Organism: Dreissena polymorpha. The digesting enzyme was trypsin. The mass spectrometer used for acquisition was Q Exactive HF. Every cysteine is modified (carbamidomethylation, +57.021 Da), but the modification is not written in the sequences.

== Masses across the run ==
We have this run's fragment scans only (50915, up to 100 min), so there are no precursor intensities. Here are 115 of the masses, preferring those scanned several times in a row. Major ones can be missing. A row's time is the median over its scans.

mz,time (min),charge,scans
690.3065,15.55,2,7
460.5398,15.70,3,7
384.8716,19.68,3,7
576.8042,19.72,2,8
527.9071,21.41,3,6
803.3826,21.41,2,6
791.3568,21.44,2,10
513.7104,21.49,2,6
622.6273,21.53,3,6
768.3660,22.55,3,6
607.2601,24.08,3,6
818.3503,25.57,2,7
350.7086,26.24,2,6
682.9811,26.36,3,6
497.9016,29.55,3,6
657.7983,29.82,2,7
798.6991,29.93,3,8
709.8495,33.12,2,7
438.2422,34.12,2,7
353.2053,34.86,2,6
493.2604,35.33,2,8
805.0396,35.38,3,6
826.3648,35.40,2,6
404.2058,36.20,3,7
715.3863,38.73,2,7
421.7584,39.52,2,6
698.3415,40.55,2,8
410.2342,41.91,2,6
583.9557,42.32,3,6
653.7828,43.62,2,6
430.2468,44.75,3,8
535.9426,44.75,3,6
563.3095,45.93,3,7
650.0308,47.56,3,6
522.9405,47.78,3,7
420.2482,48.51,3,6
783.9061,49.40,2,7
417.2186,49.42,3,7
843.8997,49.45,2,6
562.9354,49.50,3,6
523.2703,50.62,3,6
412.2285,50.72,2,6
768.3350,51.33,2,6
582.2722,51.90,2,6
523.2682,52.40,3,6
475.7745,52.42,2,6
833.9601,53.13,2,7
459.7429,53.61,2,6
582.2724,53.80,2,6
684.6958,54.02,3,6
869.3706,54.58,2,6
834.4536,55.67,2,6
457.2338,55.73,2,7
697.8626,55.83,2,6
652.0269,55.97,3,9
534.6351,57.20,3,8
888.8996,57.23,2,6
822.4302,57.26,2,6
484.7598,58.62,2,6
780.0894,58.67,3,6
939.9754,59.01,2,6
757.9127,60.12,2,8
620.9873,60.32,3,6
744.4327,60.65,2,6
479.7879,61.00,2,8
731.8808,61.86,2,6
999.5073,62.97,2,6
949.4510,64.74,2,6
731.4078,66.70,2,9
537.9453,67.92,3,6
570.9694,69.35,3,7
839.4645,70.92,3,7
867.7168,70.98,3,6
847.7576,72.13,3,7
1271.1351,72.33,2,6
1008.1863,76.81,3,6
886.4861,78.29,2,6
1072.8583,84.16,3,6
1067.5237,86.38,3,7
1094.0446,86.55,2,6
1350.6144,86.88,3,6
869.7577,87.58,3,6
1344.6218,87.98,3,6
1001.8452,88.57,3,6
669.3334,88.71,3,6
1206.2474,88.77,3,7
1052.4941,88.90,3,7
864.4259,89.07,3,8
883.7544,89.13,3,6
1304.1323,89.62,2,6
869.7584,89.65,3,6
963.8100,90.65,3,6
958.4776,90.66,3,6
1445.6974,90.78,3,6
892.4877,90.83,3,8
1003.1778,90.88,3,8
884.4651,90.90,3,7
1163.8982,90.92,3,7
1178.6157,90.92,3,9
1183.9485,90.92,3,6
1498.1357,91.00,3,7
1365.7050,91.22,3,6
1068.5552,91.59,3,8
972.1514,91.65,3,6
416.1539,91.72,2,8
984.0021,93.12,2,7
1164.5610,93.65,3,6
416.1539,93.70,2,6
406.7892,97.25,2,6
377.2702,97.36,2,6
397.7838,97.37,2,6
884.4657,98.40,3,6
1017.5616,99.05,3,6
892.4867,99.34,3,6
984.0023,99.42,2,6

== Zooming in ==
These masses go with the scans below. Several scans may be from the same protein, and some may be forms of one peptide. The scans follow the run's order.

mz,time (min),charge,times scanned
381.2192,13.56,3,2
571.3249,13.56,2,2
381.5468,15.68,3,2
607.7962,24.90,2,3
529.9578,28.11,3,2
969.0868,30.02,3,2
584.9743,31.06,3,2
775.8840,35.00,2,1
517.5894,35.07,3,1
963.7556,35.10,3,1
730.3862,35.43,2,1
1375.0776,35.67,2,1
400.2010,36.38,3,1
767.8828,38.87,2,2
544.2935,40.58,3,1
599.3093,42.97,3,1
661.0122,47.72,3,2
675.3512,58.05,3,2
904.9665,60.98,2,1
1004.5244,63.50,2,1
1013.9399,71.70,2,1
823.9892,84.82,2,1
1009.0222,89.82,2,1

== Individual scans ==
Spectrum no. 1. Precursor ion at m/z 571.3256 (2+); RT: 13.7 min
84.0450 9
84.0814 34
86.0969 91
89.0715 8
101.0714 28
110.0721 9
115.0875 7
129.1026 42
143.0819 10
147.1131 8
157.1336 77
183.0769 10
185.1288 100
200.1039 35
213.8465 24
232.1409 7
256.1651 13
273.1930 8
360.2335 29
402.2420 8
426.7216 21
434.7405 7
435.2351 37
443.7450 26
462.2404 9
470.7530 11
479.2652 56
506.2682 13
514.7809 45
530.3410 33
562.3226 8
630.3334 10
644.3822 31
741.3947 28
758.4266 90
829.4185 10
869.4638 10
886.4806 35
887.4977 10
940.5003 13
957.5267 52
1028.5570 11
Fragment ions:
m/z 84.0450: immonium Q-NH3
m/z 84.0814: immonium K-NH3
m/z 86.0969: immonium L/I
m/z 101.0714: immonium Q
m/z 115.0875: int AA-CO
m/z 129.1026: y1-H2O
m/z 143.0819: int AA
m/z 147.1131: y1
m/z 157.1336: a2
m/z 185.1288: b2
m/z 200.1039: int AQ
m/z 256.1651: b3
m/z 360.2335: y3
m/z 435.2351: y8-NH3^2
m/z 443.7450: y8^2
m/z 470.7530: y9-NH3^2
m/z 479.2652: y9^2
m/z 506.2682: y10-NH3^2
m/z 514.7809: y10^2
m/z 530.3410: y5
m/z 562.3226: parent-H2O^2
m/z 644.3822: y6
m/z 741.3947: y7-NH3
m/z 758.4266: y7
m/z 869.4638: y8-NH3
m/z 886.4806: y8
m/z 940.5003: y9-NH3
m/z 957.5267: y9
m/z 1028.5570: y10
Assignment: LAAQNNGIGRK
Posterior probability: 0.99

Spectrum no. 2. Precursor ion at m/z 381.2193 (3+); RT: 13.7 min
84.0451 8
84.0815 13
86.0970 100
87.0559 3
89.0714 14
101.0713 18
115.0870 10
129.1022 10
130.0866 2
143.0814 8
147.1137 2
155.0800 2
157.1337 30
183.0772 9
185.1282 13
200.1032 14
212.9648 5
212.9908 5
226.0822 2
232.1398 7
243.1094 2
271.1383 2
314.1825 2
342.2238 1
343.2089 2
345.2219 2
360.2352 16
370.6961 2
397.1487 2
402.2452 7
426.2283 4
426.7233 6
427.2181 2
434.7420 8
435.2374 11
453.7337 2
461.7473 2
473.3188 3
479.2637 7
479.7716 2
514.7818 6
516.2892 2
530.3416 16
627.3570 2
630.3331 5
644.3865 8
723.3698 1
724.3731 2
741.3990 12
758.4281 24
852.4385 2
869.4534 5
Same neutral mass as scan 1, in a different charge state and at about the same time. Recurring here: scan 1's b2, y1, y3, y5, y6, y7, y9^2 and y10^2.
Fragment ions:
m/z 84.0451: immonium Q-NH3
m/z 84.0815: immonium K-NH3
m/z 86.0970: immonium L/I
m/z 87.0559: immonium N
m/z 101.0713: immonium Q
m/z 115.0870: int AA-CO
m/z 129.1022: y1-H2O
m/z 130.0866: y1-NH3
m/z 143.0814: int AA
m/z 147.1137: y1
m/z 157.1337: a2
m/z 185.1282: b2
m/z 200.1032: int AQ
m/z 243.1094: int QN
m/z 271.1383: int AAQ
m/z 314.1825: y6-NH3^2
m/z 342.2238: y3-H2O
m/z 343.2089: y3-NH3
m/z 360.2352: y3
m/z 435.2374: y8-NH3^2
m/z 473.3188: y4
m/z 479.2637: y9^2
m/z 514.7818: y10^2
m/z 530.3416: y5
m/z 627.3570: y6-NH3
m/z 644.3865: y6
m/z 741.3990: y7-NH3
m/z 758.4281: y7
m/z 869.4534: y8-NH3
Assignment: LAAQNNGIGRK
Posterior probability: 0.99

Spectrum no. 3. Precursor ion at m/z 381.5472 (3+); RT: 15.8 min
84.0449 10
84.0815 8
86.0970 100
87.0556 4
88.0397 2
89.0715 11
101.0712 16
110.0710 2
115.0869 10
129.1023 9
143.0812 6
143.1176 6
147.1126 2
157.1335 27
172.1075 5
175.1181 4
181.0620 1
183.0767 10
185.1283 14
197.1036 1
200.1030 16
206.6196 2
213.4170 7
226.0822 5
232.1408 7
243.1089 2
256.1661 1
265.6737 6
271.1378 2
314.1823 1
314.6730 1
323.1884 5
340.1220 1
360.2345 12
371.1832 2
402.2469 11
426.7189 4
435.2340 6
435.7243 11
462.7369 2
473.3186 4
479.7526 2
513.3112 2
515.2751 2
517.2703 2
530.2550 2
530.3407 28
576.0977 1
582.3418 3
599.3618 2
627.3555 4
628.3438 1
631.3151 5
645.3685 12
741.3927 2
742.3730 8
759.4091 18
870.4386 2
Compared with scan 1, the neutral mass is about 0.98 Da heavier. Shared peaks include scan 1's b2, b3, y1, y3 and y5. Shifted by that mass, divided by the ion's charge: scan 1's y6 to 645.3685, y7 to 759.4091, y9^2 to 479.7526, y10^2 to 515.2751.
Fragment ions:
m/z 84.0449: immonium Q-NH3
m/z 84.0815: immonium K-NH3
m/z 86.0970: immonium L/I
m/z 87.0556: immonium N
m/z 101.0712: immonium Q
m/z 115.0869: int AA-CO
m/z 129.1023: y1-H2O
m/z 143.0812: int AA
m/z 147.1126: y1
m/z 157.1335: a2
m/z 172.1075: y3-NH3^2
m/z 185.1283: b2
m/z 200.1030: int AQ
m/z 243.1089: int QN
m/z 256.1661: b3
m/z 265.6737: y5^2
m/z 271.1378: int AAQ
m/z 314.6730: y6-NH3^2
m/z 323.1884: y6^2
m/z 360.2345: y3
m/z 435.7243: y8-NH3^2
m/z 473.3186: y4
m/z 479.7526: y9^2
m/z 513.3112: y5-NH3
m/z 515.2751: y10^2
m/z 530.3407: y5
m/z 628.3438: y6-NH3
m/z 645.3685: y6
m/z 759.4091: y7
m/z 870.4386: y8-NH3
Assignment: LAAQNN[Deamidated]GIGRK
Posterior probability: 0.99

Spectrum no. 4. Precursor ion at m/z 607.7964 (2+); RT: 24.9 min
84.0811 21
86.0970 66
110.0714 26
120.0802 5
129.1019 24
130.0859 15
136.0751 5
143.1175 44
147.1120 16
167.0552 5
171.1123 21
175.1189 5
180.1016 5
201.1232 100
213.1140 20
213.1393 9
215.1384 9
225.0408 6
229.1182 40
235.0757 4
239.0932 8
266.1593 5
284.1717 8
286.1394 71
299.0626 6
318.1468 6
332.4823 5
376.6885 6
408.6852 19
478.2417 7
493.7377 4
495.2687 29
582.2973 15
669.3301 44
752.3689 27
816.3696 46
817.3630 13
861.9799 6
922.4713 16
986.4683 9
Fragment ions:
m/z 84.0811: immonium K-NH3
m/z 86.0970: immonium L/I
m/z 110.0714: immonium H
m/z 129.1019: y1-H2O
m/z 130.0859: y1-NH3
m/z 143.1175: int LG-CO
m/z 147.1120: y1
m/z 171.1123: int LG
m/z 201.1232: a2
m/z 229.1182: b2
m/z 235.0757: int M[Oxidation]S
m/z 266.1593: y2-H2O
m/z 284.1717: y2
m/z 286.1394: b3
m/z 318.1468: int GIM[Oxidation]
m/z 376.6885: y7-CH4SO^2
m/z 408.6852: y7^2
m/z 478.2417: y4-NH3
m/z 493.7377: y9^2
m/z 495.2687: y4
m/z 582.2973: y5
m/z 669.3301: y6
m/z 752.3689: y7-CH4SO
m/z 816.3696: y7
m/z 817.3630: b8
m/z 922.4713: y9-CH4SO
m/z 986.4683: y9
Assignment: DLGIM[Oxidation]SSPNHK
Posterior probability: 0.99

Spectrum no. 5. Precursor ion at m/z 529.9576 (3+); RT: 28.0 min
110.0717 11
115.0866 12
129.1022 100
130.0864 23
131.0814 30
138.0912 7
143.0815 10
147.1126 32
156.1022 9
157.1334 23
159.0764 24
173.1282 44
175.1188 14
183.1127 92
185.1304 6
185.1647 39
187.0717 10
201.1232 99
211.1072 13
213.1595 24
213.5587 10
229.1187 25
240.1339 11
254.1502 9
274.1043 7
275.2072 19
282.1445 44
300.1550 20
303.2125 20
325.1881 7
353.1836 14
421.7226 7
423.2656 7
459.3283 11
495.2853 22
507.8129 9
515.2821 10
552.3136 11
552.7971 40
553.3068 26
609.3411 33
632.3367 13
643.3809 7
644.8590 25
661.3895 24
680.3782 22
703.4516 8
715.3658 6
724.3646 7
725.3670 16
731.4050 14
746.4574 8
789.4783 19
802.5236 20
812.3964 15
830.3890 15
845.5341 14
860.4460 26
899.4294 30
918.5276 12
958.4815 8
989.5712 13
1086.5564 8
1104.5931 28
Fragment ions:
m/z 115.0866: int AA-CO
m/z 129.1022: y1-H2O
m/z 130.0864: y1-NH3
m/z 143.0815: int AA
m/z 147.1126: y1
m/z 157.1334: int AI-CO
m/z 159.0764: int DA-CO
m/z 185.1304: int AI
m/z 187.0717: int DA
m/z 201.1232: a2
m/z 211.1072: b2-H2O
m/z 229.1187: b2
m/z 274.1043: int SDA
m/z 275.2072: y2
m/z 282.1445: b3-H2O
m/z 300.1550: b3
m/z 353.1836: b4-H2O
m/z 459.3283: y4
m/z 495.2853: y9^2
m/z 552.7971: y10^2
m/z 609.3411: y11^2
m/z 643.3809: y6-H2O
m/z 644.8590: y12^2
m/z 661.3895: y6
m/z 680.3782: y13^2
m/z 789.4783: y7
m/z 918.5276: y8
m/z 989.5712: y9
m/z 1104.5931: y10
Assignment: EVAAIDAEKSDALKK
Posterior probability: 0.99

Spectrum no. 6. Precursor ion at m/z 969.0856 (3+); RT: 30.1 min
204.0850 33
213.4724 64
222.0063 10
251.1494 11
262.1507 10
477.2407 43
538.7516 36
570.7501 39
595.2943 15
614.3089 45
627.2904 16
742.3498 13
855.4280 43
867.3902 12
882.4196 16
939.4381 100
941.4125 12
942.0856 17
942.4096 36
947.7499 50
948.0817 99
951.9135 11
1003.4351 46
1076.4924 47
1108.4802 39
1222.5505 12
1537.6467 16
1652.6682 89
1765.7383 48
Fragment ions:
m/z 251.1494: int LH
m/z 262.1507: y2
m/z 477.2407: y4
m/z 538.7516: y10-CH4SO^2
m/z 570.7501: y10^2
m/z 595.2943: y11-CH4SO^2
m/z 614.3089: y5
m/z 627.2904: y11^2
m/z 742.3498: y6
m/z 882.4196: y8-CH4SO
m/z 939.4381: y9-CH4SO
m/z 947.7499: parent-CH4SO^3
m/z 948.0817: parent-CH4SO^3 13C
m/z 951.9135: b17^2
m/z 1003.4351: y9
m/z 1076.4924: y10-CH4SO
m/z 1108.4802: b10
m/z 1222.5505: b11
m/z 1537.6467: b14
m/z 1652.6682: b15
m/z 1765.7383: b16
Assignment: RSGIAEYSEDNAEDDLHGGM[Oxidation]QHSQSR
Posterior probability: 0.90

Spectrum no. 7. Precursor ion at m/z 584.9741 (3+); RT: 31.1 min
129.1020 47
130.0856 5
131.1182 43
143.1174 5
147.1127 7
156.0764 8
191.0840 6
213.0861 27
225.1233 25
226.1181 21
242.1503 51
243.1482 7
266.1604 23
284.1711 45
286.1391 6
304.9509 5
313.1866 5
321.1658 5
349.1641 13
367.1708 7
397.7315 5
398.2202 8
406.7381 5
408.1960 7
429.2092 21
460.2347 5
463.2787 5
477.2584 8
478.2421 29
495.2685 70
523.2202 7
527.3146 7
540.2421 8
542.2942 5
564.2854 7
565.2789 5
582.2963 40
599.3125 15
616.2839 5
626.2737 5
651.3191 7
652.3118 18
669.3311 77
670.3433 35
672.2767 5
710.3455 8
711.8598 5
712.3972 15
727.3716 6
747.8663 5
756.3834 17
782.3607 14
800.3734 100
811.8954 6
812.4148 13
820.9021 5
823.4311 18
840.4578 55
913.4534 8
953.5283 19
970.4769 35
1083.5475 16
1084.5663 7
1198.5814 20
Relative to scan 4, this peptide measures about 538.32 Da heavier. Shared peaks include scan 4's y1, y2, y4, y5 and y6.
Fragment ions:
m/z 129.1020: y1-H2O
m/z 130.0856: y1-NH3
m/z 147.1127: y1
m/z 225.1233: b2-NH3
m/z 242.1503: b2
m/z 266.1604: y2-H2O
m/z 284.1711: y2
m/z 286.1391: int DLG
m/z 313.1866: b3
m/z 349.1641: int PNH
m/z 398.2202: y3
m/z 429.2092: int ANKD
m/z 477.2584: y4-H2O
m/z 478.2421: y4-NH3
m/z 495.2685: y4
m/z 542.2942: y10^2
m/z 564.2854: y5-H2O
m/z 565.2789: y5-NH3
m/z 582.2963: y5
m/z 651.3191: y6-H2O
m/z 652.3118: y6-NH3
m/z 669.3311: y6
m/z 670.3433: b6
m/z 711.8598: y13-H2O^2
m/z 747.8663: y14-NH3^2
m/z 756.3834: y14^2
m/z 782.3607: y7-H2O
m/z 800.3734: y7
m/z 811.8954: y15-NH3^2
m/z 823.4311: b8-NH3
m/z 840.4578: b8
m/z 913.4534: y8
m/z 953.5283: b9
m/z 970.4769: y9
m/z 1083.5475: y10
m/z 1084.5663: b10
m/z 1198.5814: y11
Assignment: IQANKDLGIMSSPNHK
Posterior probability: 0.99

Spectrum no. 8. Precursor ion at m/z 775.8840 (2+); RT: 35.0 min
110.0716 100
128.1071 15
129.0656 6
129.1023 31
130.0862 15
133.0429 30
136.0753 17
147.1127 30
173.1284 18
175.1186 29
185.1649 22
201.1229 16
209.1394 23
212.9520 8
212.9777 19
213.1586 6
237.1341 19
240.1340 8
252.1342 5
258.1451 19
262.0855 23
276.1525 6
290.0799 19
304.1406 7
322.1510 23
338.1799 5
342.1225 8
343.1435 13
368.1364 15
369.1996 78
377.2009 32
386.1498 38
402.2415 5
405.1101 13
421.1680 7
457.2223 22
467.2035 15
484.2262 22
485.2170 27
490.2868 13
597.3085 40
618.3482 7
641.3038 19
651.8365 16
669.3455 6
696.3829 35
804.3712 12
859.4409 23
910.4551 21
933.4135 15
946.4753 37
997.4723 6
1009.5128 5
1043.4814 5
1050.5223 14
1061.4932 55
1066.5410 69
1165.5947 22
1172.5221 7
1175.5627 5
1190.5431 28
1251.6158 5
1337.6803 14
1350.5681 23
Fragment ions:
m/z 110.0716: immonium H
m/z 129.1023: y1-H2O
m/z 130.0862: y1-NH3
m/z 136.0753: immonium Y
m/z 147.1127: y1
m/z 209.1394: int HV-CO
m/z 237.1341: int HV
m/z 258.1451: y2-H2O
m/z 276.1525: y2
m/z 322.1510: b3-CH4SO
m/z 338.1799: int THV
m/z 368.1364: b3-H2O
m/z 377.2009: y3
m/z 386.1498: b3
m/z 421.1680: int YEQ
m/z 457.2223: a4
m/z 467.2035: b8^2
m/z 485.2170: b4
m/z 490.2868: y4
m/z 618.3482: y5
m/z 641.3038: b6
m/z 651.8365: y11^2
m/z 804.3712: b7
m/z 910.4551: y7
m/z 933.4135: b8
m/z 997.4723: b9-CH4SO
m/z 1009.5128: y8
m/z 1043.4814: b9-H2O
m/z 1061.4932: b9
m/z 1066.5410: y9
m/z 1165.5947: y10
Assignment: M[Oxidation]THVGVYEQITEK
Posterior probability: 0.90

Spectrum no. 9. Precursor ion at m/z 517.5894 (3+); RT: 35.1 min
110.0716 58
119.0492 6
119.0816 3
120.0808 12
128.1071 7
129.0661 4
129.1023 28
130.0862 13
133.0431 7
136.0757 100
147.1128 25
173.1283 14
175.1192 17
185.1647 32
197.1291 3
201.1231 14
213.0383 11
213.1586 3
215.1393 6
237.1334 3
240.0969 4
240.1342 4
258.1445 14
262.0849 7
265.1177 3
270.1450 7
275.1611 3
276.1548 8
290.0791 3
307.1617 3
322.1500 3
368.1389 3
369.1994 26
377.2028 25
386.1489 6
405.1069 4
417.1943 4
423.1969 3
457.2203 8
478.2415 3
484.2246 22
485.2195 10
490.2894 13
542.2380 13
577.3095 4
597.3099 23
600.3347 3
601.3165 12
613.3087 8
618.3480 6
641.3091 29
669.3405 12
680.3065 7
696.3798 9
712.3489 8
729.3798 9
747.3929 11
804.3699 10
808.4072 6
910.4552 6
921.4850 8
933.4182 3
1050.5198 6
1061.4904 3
The same neutral mass as scan 8, in a different charge state and at about the same time. Shared peaks include that scan's b8, b9, y1, y2, y3, y4, y5 and y7.
Fragment ions:
m/z 110.0716: immonium H
m/z 129.1023: y1-H2O
m/z 130.0862: y1-NH3
m/z 136.0757: immonium Y
m/z 147.1128: y1
m/z 197.1291: int IT-H2O
m/z 215.1393: int IT
m/z 237.1334: y4-NH3^2
m/z 258.1445: y2-H2O
m/z 276.1548: y2
m/z 322.1500: b3-CH4SO
m/z 368.1389: b3-H2O
m/z 377.2028: y3
m/z 386.1489: b3
m/z 478.2415: b5-CH4SO
m/z 485.2195: b4
m/z 490.2894: y4
m/z 542.2380: b5
m/z 577.3095: b6-CH4SO
m/z 600.3347: y5-H2O
m/z 601.3165: y5-NH3
m/z 618.3480: y5
m/z 641.3091: b6
m/z 729.3798: y6-H2O
m/z 747.3929: y6
m/z 804.3699: b7
m/z 910.4552: y7
m/z 933.4182: b8
m/z 1061.4904: b9
Assignment: M[Oxidation]THVGVYEQITEK
Posterior probability: 0.99

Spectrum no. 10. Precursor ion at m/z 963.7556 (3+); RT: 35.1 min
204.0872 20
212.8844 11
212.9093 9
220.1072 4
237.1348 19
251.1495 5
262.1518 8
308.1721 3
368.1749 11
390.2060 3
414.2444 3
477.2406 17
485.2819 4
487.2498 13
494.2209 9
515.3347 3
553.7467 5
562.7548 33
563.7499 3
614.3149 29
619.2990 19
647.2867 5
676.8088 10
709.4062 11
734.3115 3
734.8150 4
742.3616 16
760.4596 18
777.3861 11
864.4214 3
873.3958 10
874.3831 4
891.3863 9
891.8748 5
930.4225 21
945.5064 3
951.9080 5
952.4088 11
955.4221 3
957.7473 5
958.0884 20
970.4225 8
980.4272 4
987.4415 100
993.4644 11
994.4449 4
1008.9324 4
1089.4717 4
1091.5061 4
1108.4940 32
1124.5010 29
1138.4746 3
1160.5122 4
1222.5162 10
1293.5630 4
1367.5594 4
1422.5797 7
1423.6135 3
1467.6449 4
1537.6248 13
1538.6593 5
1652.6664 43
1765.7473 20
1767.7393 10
Against scan 6, the neutral mass is about 15.99 Da lighter. Recurring here: scan 6's b10, b14, b15, b16, b17^2, y2, y4 and y6. Moved by the same mass, divided by the ion's charge: that scan's y9 to 987.4415, y10^2 to 562.7548, y11^2 to 619.2990.
Fragment ions:
m/z 251.1495: int LH
m/z 262.1518: y2
m/z 308.1721: int LHG
m/z 390.2060: y3
m/z 414.2444: b4
m/z 477.2406: y4
m/z 485.2819: b5
m/z 494.2209: y9^2
m/z 553.7467: y10-H2O^2
m/z 562.7548: y10^2
m/z 614.3149: b6
m/z 619.2990: y11^2
m/z 647.2867: b12^2
m/z 676.8088: y12^2
m/z 734.3115: y13^2
m/z 734.8150: y13^2 13C
m/z 742.3616: y6
m/z 777.3861: b7
m/z 864.4214: b8
m/z 873.3958: y7
m/z 874.3831: b16-H2O^2
m/z 891.3863: y16^2
m/z 930.4225: y8
m/z 951.9080: b17^2
m/z 952.4088: b17^2 13C
m/z 957.7473: parent-H2O^3
m/z 958.0884: parent-NH3^3
m/z 970.4225: y9-NH3
m/z 980.4272: b18^2
m/z 987.4415: y9
m/z 993.4644: b9
m/z 1008.9324: b19^2
m/z 1108.4940: b10
m/z 1124.5010: y10
m/z 1138.4746: b21^2
m/z 1222.5162: b11
m/z 1293.5630: b12
m/z 1467.6449: y13
m/z 1537.6248: b14
m/z 1652.6664: b15
m/z 1765.7473: b16
Assignment: RSGIAEYSEDNAEDDLHGGMQHSQSR
Posterior probability: 0.99

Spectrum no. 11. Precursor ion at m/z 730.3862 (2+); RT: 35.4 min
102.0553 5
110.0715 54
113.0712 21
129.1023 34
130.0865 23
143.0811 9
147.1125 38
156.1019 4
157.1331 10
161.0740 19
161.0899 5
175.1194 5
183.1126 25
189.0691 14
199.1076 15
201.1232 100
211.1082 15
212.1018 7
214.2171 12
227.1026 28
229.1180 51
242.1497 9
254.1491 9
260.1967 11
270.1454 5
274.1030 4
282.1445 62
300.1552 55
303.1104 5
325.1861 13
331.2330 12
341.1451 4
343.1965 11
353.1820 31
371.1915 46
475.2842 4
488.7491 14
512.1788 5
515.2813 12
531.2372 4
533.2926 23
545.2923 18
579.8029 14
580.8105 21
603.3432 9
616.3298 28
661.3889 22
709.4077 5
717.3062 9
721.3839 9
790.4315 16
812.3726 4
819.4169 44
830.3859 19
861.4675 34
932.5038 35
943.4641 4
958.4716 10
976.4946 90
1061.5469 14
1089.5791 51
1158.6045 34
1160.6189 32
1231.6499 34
Compared with scan 5, the neutral mass is about 128.09 Da lighter. Shared peaks include that scan's b2, b3 and y1. Shifted by that mass: that scan's y4 to 331.2330 (y3 here), y6 to 533.2926 (y5 here), y7 to 661.3889 (y6 here), y8 to 790.4315 (y7 here), y9 to 861.4675 (y8 here).
Fragment ions:
m/z 102.0553: a1
m/z 129.1023: y1-H2O
m/z 130.0865: y1-NH3
m/z 143.0811: int AA
m/z 147.1125: y1
m/z 201.1232: a2
m/z 211.1082: b2-H2O
m/z 229.1180: b2
m/z 242.1497: int VAA
m/z 260.1967: y2
m/z 274.1030: int SDA
m/z 282.1445: b3-H2O
m/z 300.1552: b3
m/z 331.2330: y3
m/z 343.1965: a4
m/z 353.1820: b4-H2O
m/z 371.1915: b4
m/z 488.7491: y9^2
m/z 515.2813: y5-H2O
m/z 533.2926: y5
m/z 545.2923: y10^2
m/z 580.8105: y11^2
m/z 616.3298: y12^2
m/z 661.3889: y6
m/z 721.3839: parent-H2O^2
m/z 790.4315: y7
m/z 861.4675: y8
m/z 976.4946: y9
m/z 1089.5791: y10
m/z 1160.6189: y11
m/z 1231.6499: y12
Assignment: EVAAIDAEKSDALK
Posterior probability: 0.99

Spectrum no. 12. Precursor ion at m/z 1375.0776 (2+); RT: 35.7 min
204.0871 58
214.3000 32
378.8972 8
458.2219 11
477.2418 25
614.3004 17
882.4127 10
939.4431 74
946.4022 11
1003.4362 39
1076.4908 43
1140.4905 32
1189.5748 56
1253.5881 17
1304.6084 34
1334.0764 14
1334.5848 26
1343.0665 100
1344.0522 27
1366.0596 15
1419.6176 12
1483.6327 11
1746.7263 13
Relative to scan 6, the neutral mass is about 156.09 Da lighter. The peaks in common include that scan's y4, y5 and y9.
Fragment ions:
m/z 458.2219: b5
m/z 477.2418: y4
m/z 614.3004: y5
m/z 882.4127: y8-CH4SO
m/z 939.4431: y9-CH4SO
m/z 946.4022: y8
m/z 1003.4362: y9
m/z 1076.4908: y10-CH4SO
m/z 1140.4905: y10
m/z 1189.5748: y11-CH4SO
m/z 1253.5881: y11
m/z 1304.6084: y12-CH4SO
m/z 1343.0665: parent-CH4SO^2
m/z 1366.0596: parent-H2O^2
m/z 1483.6327: y13
m/z 1746.7263: b16
Assignment: SGIAEYSEDNAEDDLHGGM[Oxidation]QHSQSR
Posterior probability: 0.90

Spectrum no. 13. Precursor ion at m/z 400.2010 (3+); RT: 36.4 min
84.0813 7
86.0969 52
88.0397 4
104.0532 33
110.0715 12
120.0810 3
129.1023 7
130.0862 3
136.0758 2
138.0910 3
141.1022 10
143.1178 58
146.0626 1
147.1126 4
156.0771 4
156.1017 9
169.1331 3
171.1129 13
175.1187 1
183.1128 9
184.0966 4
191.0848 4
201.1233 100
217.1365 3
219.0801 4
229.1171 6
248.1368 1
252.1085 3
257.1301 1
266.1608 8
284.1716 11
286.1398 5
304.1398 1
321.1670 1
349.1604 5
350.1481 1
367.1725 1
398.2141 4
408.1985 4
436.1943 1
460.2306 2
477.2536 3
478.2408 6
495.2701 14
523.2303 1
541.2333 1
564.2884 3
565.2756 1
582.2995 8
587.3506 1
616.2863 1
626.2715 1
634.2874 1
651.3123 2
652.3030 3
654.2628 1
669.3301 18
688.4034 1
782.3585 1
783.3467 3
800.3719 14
Compared with scan 4, this peptide measures about 16.00 Da lighter. The peaks in common include that scan's b2, b3, y1, y2, y4, y5 and y6. Shifted by that mass: that scan's y7 to 800.3719.
Fragment ions:
m/z 84.0813: immonium K-NH3
m/z 86.0969: immonium L/I
m/z 88.0397: a1
m/z 104.0532: immonium M
m/z 110.0715: immonium H
m/z 129.1023: y1-H2O
m/z 130.0862: y1-NH3
m/z 143.1178: int LG-CO
m/z 147.1126: y1
m/z 171.1129: int LG
m/z 191.0848: int MS-CO
m/z 201.1233: a2
m/z 219.0801: int MS
m/z 229.1171: b2
m/z 248.1368: y4^2
m/z 252.1085: int NH
m/z 266.1608: y2-H2O
m/z 284.1716: y2
m/z 286.1398: b3
m/z 349.1604: int PNH
m/z 398.2141: y3
m/z 436.1943: int SPNH
m/z 477.2536: y4-H2O
m/z 478.2408: y4-NH3
m/z 495.2701: y4
m/z 564.2884: y5-H2O
m/z 565.2756: y5-NH3
m/z 582.2995: y5
m/z 652.3030: y6-NH3
m/z 669.3301: y6
m/z 782.3585: y7-H2O
m/z 783.3467: y7-NH3
m/z 800.3719: y7
Assignment: DLGIMSSPNHK
Posterior probability: 0.99

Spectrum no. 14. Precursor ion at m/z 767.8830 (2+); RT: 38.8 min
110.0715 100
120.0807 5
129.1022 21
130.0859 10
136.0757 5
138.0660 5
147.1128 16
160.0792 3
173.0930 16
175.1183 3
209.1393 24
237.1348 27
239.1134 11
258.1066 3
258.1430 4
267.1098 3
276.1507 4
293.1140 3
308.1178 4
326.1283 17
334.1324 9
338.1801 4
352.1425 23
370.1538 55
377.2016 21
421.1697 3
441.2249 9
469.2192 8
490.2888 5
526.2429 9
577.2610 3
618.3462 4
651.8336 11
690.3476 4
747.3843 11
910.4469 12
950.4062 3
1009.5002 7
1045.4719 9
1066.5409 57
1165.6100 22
Against scan 9, this peptide measures about 15.99 Da lighter. The peaks in common include that scan's y1, y2, y3, y4, y5, y6 and y7. Moved by the same mass: that scan's b3 to 370.1538, b4 to 469.2192, b5 to 526.2429, b9 to 1045.4719.
Fragment ions:
m/z 110.0715: immonium H
m/z 129.1022: y1-H2O
m/z 130.0859: y1-NH3
m/z 136.0757: immonium Y
m/z 147.1128: y1
m/z 209.1393: int HV-CO
m/z 237.1348: int HV
m/z 239.1134: int TH
m/z 258.1066: int EQ
m/z 258.1430: y2-H2O
m/z 276.1507: y2
m/z 293.1140: int YE
m/z 338.1801: int THV
m/z 352.1425: b3-H2O
m/z 370.1538: b3
m/z 377.2016: y3
m/z 421.1697: int YEQ
m/z 441.2249: a4
m/z 469.2192: b4
m/z 490.2888: y4
m/z 526.2429: b5
m/z 618.3462: y5
m/z 651.8336: y11^2
m/z 747.3843: y6
m/z 910.4469: y7
m/z 1009.5002: y8
m/z 1045.4719: b9
m/z 1066.5409: y9
m/z 1165.6100: y10
Assignment: MTHVGVYEQITEK
Posterior probability: 0.99

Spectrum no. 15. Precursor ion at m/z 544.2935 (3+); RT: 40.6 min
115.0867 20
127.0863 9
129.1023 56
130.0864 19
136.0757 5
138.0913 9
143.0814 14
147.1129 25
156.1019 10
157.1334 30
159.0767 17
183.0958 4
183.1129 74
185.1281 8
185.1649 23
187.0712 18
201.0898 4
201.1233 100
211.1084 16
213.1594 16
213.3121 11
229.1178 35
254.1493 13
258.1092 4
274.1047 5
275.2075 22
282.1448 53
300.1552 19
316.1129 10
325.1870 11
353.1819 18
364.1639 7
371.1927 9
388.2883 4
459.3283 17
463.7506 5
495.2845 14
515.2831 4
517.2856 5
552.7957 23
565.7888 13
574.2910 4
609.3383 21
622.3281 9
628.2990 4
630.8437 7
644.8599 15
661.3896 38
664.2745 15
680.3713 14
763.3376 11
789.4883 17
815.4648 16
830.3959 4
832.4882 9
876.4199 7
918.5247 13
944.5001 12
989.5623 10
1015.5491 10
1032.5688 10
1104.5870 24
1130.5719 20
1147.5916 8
Fragment ions: no ion series assigned
Assignment: no confident match

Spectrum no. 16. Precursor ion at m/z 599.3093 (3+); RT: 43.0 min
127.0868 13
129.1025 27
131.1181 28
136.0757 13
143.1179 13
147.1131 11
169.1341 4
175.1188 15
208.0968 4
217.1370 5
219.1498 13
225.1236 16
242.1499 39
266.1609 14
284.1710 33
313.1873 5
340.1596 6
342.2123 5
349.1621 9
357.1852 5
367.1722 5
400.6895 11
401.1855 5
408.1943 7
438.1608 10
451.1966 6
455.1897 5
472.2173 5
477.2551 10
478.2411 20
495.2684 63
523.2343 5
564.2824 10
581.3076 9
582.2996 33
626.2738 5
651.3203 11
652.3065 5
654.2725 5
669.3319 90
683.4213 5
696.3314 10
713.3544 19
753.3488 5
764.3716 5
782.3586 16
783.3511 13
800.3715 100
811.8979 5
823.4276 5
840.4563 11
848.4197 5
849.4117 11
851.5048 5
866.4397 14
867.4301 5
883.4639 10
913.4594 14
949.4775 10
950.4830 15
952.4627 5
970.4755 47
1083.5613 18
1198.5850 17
Relative to scan 7, the neutral mass is about 43.01 Da heavier. The peaks in common include that scan's y4, y5, y6, y7, y8, y9, y10 and y11. Moved by the same mass: that scan's b6 to 713.3544, b8 to 883.4639.
Fragment ions:
m/z 129.1025: y1-H2O
m/z 147.1131: y1
m/z 225.1236: b2-NH3
m/z 242.1499: b2
m/z 266.1609: y2-H2O
m/z 284.1710: y2
m/z 313.1873: b3
m/z 349.1621: int PNH
m/z 357.1852: b6^2
m/z 400.6895: y7^2
m/z 472.2173: int ANK[Carbamyl]D
m/z 477.2551: y4-H2O
m/z 478.2411: y4-NH3
m/z 495.2684: y4
m/z 564.2824: y5-H2O
m/z 581.3076: b5-NH3
m/z 582.2996: y5
m/z 652.3065: y6-NH3
m/z 669.3319: y6
m/z 696.3314: b6-NH3
m/z 713.3544: b6
m/z 782.3586: y7-H2O
m/z 783.3511: y7-NH3
m/z 800.3715: y7
m/z 866.4397: b8-NH3
m/z 883.4639: b8
m/z 913.4594: y8
m/z 952.4627: y9-H2O
m/z 970.4755: y9
m/z 1083.5613: y10
m/z 1198.5850: y11
Assignment: IQANK[Carbamyl]DLGIMSSPNHK
Posterior probability: 0.90

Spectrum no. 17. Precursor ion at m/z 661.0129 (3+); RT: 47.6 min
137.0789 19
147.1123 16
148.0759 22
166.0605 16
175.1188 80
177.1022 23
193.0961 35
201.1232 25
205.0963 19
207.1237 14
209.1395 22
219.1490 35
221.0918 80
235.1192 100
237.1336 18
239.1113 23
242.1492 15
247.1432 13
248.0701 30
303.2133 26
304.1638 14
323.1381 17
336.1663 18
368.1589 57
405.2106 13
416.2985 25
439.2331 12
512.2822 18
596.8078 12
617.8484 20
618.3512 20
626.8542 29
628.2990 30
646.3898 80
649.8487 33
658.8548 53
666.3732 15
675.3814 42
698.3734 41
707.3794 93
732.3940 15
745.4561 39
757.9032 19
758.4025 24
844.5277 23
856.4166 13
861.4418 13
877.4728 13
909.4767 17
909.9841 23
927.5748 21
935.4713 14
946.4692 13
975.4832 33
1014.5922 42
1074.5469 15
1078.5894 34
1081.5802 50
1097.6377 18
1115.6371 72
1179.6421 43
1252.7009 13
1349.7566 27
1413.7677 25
Fragment ions:
m/z 175.1188: y1
m/z 177.1022: int GF-CO
m/z 193.0961: a2
m/z 201.1232: int VT
m/z 205.0963: int GF
m/z 207.1237: int PH-CO
m/z 219.1490: int FV-CO
m/z 221.0918: b2
m/z 235.1192: int PH
m/z 247.1432: int FV
m/z 303.2133: y2
m/z 304.1638: int GFV
m/z 336.1663: int TPH
m/z 368.1589: b3
m/z 405.2106: int GFVT
m/z 416.2985: y3
m/z 626.8542: y11-CH4SO^2
m/z 646.3898: y5
m/z 649.8487: y11-H2O^2
m/z 658.8548: y11^2
m/z 675.3814: y12-CH4SO^2
m/z 698.3734: y12-H2O^2
m/z 707.3794: y12^2
m/z 745.4561: y6
m/z 757.9032: y13^2
m/z 758.4025: y13^2 13C
m/z 844.5277: y7
m/z 909.4767: y16^2
m/z 909.9841: y16^2 13C
m/z 1014.5922: y9-CH4SO
m/z 1078.5894: y9
m/z 1115.6371: y10-CH4SO
m/z 1179.6421: y10
m/z 1252.7009: y11-CH4SO
m/z 1349.7566: y12-CH4SO
m/z 1413.7677: y12
Assignment: YGFVTPHTSM[Oxidation]VVTELKR
Posterior probability: 0.99

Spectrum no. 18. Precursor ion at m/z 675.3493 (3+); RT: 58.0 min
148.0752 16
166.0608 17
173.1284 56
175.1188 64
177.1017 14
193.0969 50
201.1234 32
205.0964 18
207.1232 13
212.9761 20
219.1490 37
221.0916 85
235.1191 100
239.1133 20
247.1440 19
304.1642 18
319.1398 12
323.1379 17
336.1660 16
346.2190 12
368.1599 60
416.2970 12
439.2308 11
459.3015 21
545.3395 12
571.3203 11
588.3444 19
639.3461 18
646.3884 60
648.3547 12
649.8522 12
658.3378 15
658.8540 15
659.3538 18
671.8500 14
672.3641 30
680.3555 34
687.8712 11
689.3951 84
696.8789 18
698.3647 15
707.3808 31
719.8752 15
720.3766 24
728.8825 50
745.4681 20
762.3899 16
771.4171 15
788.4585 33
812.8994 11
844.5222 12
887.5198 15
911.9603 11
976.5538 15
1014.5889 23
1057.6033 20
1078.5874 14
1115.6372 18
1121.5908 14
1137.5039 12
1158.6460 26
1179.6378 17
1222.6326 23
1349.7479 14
Compared with scan 17, the neutral mass is about 43.01 Da heavier. Recurring here: scan 17's b2, b3 and y1. Shifted by that mass: that scan's y2 to 346.2190, y3 to 459.3015, y5 to 689.3951, y6 to 788.4585, y7 to 887.5198.
Fragment ions:
m/z 173.1284: int VT-CO
m/z 175.1188: y1
m/z 177.1017: int GF-CO
m/z 193.0969: a2
m/z 201.1234: int VT
m/z 205.0964: int GF
m/z 207.1232: int PH-CO
m/z 219.1490: int FV-CO
m/z 221.0916: b2
m/z 235.1191: int PH
m/z 239.1133: int HT
m/z 247.1440: int FV
m/z 304.1642: int GFV
m/z 336.1660: int TPH
m/z 346.2190: y2
m/z 368.1599: b3
m/z 459.3015: y3
m/z 571.3203: y4-NH3
m/z 588.3444: y4
m/z 648.3547: y11-CH4SO^2
m/z 671.8500: y11-NH3^2
m/z 672.3641: y5-NH3
m/z 680.3555: y11^2
m/z 689.3951: y5
m/z 696.8789: y12-CH4SO^2
m/z 719.8752: y12-H2O^2
m/z 720.3766: y12-NH3^2
m/z 728.8825: y12^2
m/z 788.4585: y6
m/z 887.5198: y7
m/z 1057.6033: y9-CH4SO
m/z 1121.5908: y9
m/z 1137.5039: b10
m/z 1158.6460: y10-CH4SO
m/z 1222.6326: y10
Assignment: YGFVTPHTSM[Oxidation]VVTELK[Carbamyl]R
Posterior probability: 0.90

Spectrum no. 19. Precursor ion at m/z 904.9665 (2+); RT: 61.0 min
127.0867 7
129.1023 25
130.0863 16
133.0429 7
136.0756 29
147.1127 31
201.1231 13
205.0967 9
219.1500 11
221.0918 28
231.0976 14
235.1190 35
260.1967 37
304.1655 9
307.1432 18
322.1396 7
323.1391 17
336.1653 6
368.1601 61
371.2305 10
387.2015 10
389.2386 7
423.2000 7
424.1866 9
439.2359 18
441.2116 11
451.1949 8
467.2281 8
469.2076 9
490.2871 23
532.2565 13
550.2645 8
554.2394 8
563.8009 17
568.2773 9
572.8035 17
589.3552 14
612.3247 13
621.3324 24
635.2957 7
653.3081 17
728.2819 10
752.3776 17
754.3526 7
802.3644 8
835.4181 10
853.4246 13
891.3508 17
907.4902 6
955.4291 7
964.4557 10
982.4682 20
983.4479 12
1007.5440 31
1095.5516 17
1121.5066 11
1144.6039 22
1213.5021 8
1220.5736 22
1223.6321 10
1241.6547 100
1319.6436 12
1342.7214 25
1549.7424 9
Against scan 17, this peptide measures about 172.10 Da lighter. Recurring here: that scan's b2 and b3. Shifted by that mass, divided by the ion's charge: that scan's y10 to 1007.5440 (y9 here), y11^2 to 572.8035 (y10^2 here), y12 to 1241.6547 (y11 here), y12^2 to 621.3324 (y11^2 here).
Fragment ions:
m/z 129.1023: y1-H2O
m/z 130.0863: y1-NH3
m/z 136.0756: immonium Y
m/z 147.1127: y1
m/z 201.1231: int VT
m/z 205.0967: int GF
m/z 221.0918: b2
m/z 231.0976: int TE
m/z 235.1190: int PH
m/z 260.1967: y2
m/z 304.1655: int GFV
m/z 336.1653: int TPH
m/z 368.1601: b3
m/z 371.2305: y3-H2O
m/z 389.2386: y3
m/z 423.2000: int PHTS
m/z 439.2359: a4
m/z 467.2281: b4
m/z 490.2871: y4
m/z 550.2645: b5-H2O
m/z 554.2394: int PHTSM
m/z 563.8009: y10-H2O^2
m/z 568.2773: b5
m/z 572.8035: y10^2
m/z 589.3552: y5
m/z 612.3247: y11-H2O^2
m/z 621.3324: y11^2
m/z 653.3081: int PHTSMV
m/z 1007.5440: y9
m/z 1121.5066: b10
m/z 1144.6039: y10
m/z 1220.5736: b11
m/z 1241.6547: y11
m/z 1319.6436: b12
m/z 1549.7424: b14
Assignment: YGFVTPHTSMVVTELK
Posterior probability: 0.99

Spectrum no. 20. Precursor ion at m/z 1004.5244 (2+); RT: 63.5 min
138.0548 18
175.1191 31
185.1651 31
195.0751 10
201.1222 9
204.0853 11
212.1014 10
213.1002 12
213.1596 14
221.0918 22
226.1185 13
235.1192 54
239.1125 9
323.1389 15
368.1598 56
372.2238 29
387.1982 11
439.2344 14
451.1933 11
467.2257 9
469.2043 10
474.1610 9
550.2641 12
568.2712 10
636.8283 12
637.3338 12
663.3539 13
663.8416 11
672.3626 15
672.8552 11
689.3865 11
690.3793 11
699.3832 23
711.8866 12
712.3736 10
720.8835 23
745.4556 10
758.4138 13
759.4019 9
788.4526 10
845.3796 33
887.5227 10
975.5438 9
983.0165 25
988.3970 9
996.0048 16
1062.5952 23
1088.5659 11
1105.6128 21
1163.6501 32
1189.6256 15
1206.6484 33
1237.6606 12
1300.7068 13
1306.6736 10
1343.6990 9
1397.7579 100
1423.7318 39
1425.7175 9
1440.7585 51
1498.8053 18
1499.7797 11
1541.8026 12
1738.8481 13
Relative to scan 18, this peptide measures about 15.99 Da lighter. Shared peaks include that scan's b2, b3, y1, y5, y6 and y7. Shifted by that mass, divided by the ion's charge: that scan's y9 to 1105.6128, y10 to 1206.6484, y11^2 to 672.3626, y12^2 to 720.8835.
Fragment ions:
m/z 175.1191: y1
m/z 221.0918: b2
m/z 368.1598: b3
m/z 439.2344: a4
m/z 467.2257: b4
m/z 550.2641: b5-H2O
m/z 568.2712: b5
m/z 663.3539: y11-H2O^2
m/z 663.8416: y11-NH3^2
m/z 672.3626: y11^2
m/z 689.3865: y5
m/z 711.8866: y12-H2O^2
m/z 712.3736: y12-NH3^2
m/z 720.8835: y12^2
m/z 788.4526: y6
m/z 887.5227: y7
m/z 996.0048: parent-NH3^2
m/z 1088.5659: y9-NH3
m/z 1105.6128: y9
m/z 1189.6256: y10-NH3
m/z 1206.6484: y10
m/z 1343.6990: y11
m/z 1423.7318: y12-NH3
m/z 1440.7585: y12
m/z 1541.8026: y13
Assignment: YGFVTPHTSMVVTELK[Carbamyl]R
Posterior probability: 0.70
Competing matches: something unlisted, probability 0.30

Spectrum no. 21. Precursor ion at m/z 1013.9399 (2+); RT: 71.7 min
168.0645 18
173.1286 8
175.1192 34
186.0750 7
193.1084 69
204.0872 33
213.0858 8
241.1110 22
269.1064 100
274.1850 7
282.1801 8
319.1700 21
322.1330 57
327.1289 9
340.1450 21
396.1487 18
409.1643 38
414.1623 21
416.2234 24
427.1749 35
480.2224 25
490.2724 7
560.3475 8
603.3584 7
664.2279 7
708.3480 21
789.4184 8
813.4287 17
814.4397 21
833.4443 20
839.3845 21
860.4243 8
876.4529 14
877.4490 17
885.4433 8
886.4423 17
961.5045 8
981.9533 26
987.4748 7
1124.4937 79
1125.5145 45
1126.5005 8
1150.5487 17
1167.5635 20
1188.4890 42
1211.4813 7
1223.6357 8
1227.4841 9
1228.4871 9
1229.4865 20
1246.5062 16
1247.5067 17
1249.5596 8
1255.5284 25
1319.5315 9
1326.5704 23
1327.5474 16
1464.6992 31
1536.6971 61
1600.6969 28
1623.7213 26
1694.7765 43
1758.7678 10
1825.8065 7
Fragment ions:
m/z 175.1192: y1
m/z 241.1110: a2
m/z 269.1064: b2
m/z 282.1801: int PLA
m/z 322.1330: b3-H2O
m/z 340.1450: b3
m/z 409.1643: b4-H2O
m/z 416.2234: y4-CH4SO
m/z 427.1749: b4
m/z 480.2224: y4
m/z 708.3480: b7
m/z 839.3845: b8
m/z 1188.4890: y10
m/z 1255.5284: y11-CH4SO
m/z 1319.5315: y11
m/z 1326.5704: y12-CH4SO
m/z 1536.6971: y14-CH4SO
m/z 1600.6969: y14
m/z 1623.7213: y15-CH4SO
m/z 1694.7765: y16-CH4SO
m/z 1758.7678: y16
m/z 1825.8065: y17-CH4SO
Assignment: HMASPLAMPSMMFDSM[Oxidation]AR
Posterior probability: 0.85
Competing matches: something unlisted, probability 0.15

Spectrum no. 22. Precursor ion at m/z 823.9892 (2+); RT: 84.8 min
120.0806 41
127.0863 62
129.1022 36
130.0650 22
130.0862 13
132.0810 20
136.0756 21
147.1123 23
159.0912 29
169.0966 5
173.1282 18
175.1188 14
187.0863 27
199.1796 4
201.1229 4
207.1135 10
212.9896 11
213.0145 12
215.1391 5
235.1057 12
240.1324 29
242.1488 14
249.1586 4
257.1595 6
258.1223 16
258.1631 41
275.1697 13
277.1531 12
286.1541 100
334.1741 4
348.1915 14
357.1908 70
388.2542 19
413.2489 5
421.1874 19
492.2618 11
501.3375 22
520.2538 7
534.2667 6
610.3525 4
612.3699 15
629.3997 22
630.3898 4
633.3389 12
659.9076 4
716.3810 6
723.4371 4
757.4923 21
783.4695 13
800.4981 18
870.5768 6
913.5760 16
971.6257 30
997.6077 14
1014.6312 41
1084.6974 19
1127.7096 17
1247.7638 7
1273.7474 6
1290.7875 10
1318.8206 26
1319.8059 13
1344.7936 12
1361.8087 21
Fragment ions:
m/z 129.1022: y1-H2O
m/z 130.0862: y1-NH3
m/z 136.0756: immonium Y
m/z 147.1123: y1
m/z 159.0912: immonium W
m/z 207.1135: int AY-CO
m/z 215.1391: int LT
m/z 235.1057: int AY
m/z 242.1488: int QL
m/z 249.1586: int YL-CO
m/z 257.1595: y2-H2O
m/z 258.1223: int WA
m/z 275.1697: y2
m/z 277.1531: int YL
m/z 286.1541: b2
m/z 348.1915: int AYL
m/z 357.1908: b3
m/z 388.2542: y3
m/z 413.2489: int IK[Carbamyl]Q
m/z 421.1874: int WAY
m/z 492.2618: a4
m/z 501.3375: y4
m/z 520.2538: b4
m/z 534.2667: int WAYL
m/z 612.3699: y5-NH3
m/z 629.3997: y5
m/z 633.3389: b5
m/z 716.3810: b6-H2O
m/z 783.4695: y6-NH3
m/z 800.4981: y6
m/z 913.5760: y7
m/z 997.6077: y8-NH3
m/z 1014.6312: y8
m/z 1127.7096: y9
m/z 1273.7474: y10-NH3
m/z 1344.7936: y11-NH3
m/z 1361.8087: y11
Assignment: VWAYLTIK[Carbamyl]QLLQK
Posterior probability: 0.90

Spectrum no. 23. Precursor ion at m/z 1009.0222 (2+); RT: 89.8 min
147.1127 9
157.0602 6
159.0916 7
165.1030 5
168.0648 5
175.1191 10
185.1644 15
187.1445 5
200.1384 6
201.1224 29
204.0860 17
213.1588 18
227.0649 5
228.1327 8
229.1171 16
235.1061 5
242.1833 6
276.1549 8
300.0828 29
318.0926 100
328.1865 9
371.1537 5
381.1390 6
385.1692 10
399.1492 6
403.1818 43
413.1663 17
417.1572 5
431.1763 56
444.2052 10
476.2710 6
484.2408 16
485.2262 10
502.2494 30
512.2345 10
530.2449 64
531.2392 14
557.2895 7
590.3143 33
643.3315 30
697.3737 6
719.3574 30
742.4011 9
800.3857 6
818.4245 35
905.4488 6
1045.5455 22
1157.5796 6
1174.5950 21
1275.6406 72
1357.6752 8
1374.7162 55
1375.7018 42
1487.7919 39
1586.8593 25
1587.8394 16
Fragment ions:
m/z 147.1127: y1
m/z 185.1644: int IV-CO
m/z 200.1384: int NI-CO
m/z 201.1224: int VT
m/z 213.1588: int IV
m/z 228.1327: int NI
m/z 229.1171: int DI
m/z 276.1549: y2
m/z 300.0828: b3-H2O
m/z 318.0926: b3
m/z 328.1865: int DIV
m/z 403.1818: a4
m/z 413.1663: b4-H2O
m/z 431.1763: b4
m/z 444.2052: int VTEN
m/z 476.2710: y4
m/z 502.2494: a5
m/z 512.2345: b5-H2O
m/z 530.2449: b5
m/z 590.3143: y5
m/z 643.3315: b6
m/z 719.3574: y6
m/z 742.4011: b7
m/z 818.4245: y7
m/z 1045.5455: y9
m/z 1174.5950: y10
m/z 1275.6406: y11
m/z 1357.6752: y12-NH3
m/z 1374.7162: y12
m/z 1487.7919: y13
m/z 1586.8593: y14
Assignment: N[Deamidated]SDIVIVTENIVENTVEK
Posterior probability: 0.98

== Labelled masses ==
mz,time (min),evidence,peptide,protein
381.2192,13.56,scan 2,LAAQNNGIGRK,Uncharacterized protein (A0A9D4JPL9)
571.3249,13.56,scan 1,LAAQNNGIGRK,Uncharacterized protein (A0A9D4JPL9)
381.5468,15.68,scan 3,LAAQNN[Deamidated]GIGRK,Uncharacterized protein (A0A9D4JPL9)
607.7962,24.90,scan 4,DLGIM[Oxidation]SSPNHK,Uncharacterized protein (A0A9D4JPL9)
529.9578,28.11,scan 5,EVAAIDAEKSDALKK,Uncharacterized protein (A0A9D4JPL9)
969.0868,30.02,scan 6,RSGIAEYSEDNAEDDLHGGM[Oxidation]QHSQSR,Uncharacterized protein (A0A9D4JPL9)
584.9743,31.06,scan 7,IQANKDLGIMSSPNHK,Uncharacterized protein (A0A9D4JPL9)
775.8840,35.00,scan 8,M[Oxidation]THVGVYEQITEK,Uncharacterized protein (A0A9D4JPL9)
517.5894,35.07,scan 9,M[Oxidation]THVGVYEQITEK,Uncharacterized protein (A0A9D4JPL9)
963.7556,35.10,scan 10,RSGIAEYSEDNAEDDLHGGMQHSQSR,Uncharacterized protein (A0A9D4JPL9)
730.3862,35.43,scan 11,EVAAIDAEKSDALK,Uncharacterized protein (A0A9D4JPL9)
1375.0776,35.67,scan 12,SGIAEYSEDNAEDDLHGGM[Oxidation]QHSQSR,Uncharacterized protein (A0A9D4JPL9)
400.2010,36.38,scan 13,DLGIMSSPNHK,Uncharacterized protein (A0A9D4JPL9)
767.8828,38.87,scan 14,MTHVGVYEQITEK,Uncharacterized protein (A0A9D4JPL9)
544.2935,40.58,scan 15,unlabelled,-
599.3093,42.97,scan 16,IQANK[Carbamyl]DLGIMSSPNHK,Uncharacterized protein (A0A9D4JPL9)
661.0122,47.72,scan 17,YGFVTPHTSM[Oxidation]VVTELKR,Uncharacterized protein (A0A9D4JPL9)
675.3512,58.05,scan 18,YGFVTPHTSM[Oxidation]VVTELK[Carbamyl]R,Uncharacterized protein (A0A9D4JPL9)
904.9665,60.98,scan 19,YGFVTPHTSMVVTELK,Uncharacterized protein (A0A9D4JPL9)
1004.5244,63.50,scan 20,YGFVTPHTSMVVTELK[Carbamyl]R (uncertain),"Uncharacterized protein (A0A9D4JPL9), if the peptide is right"
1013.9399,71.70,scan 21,HMASPLAMPSMMFDSM[Oxidation]AR,Uncharacterized protein (A0A9D4JPL9)
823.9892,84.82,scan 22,VWAYLTIK[Carbamyl]QLLQK,Uncharacterized protein (A0A9D4JPL9)
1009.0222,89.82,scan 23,N[Deamidated]SDIVIVTENIVENTVEK,Uncharacterized protein (A0A9D4JPL9)

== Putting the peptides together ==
- Scans 1, 2, 3, 4, 5, 6, 7, 8, 9, 10, 11, 12, 13, 14, 16, 17, 18, 19, 21, 22 and 23: 13 peptides of Uncharacterized protein (DPMN_117771, A0A9D4JPL9). These scans cover residues 427-437, 520-578, 587-647 and 651-666 of its 884 residues. Scan 20 may belong here too.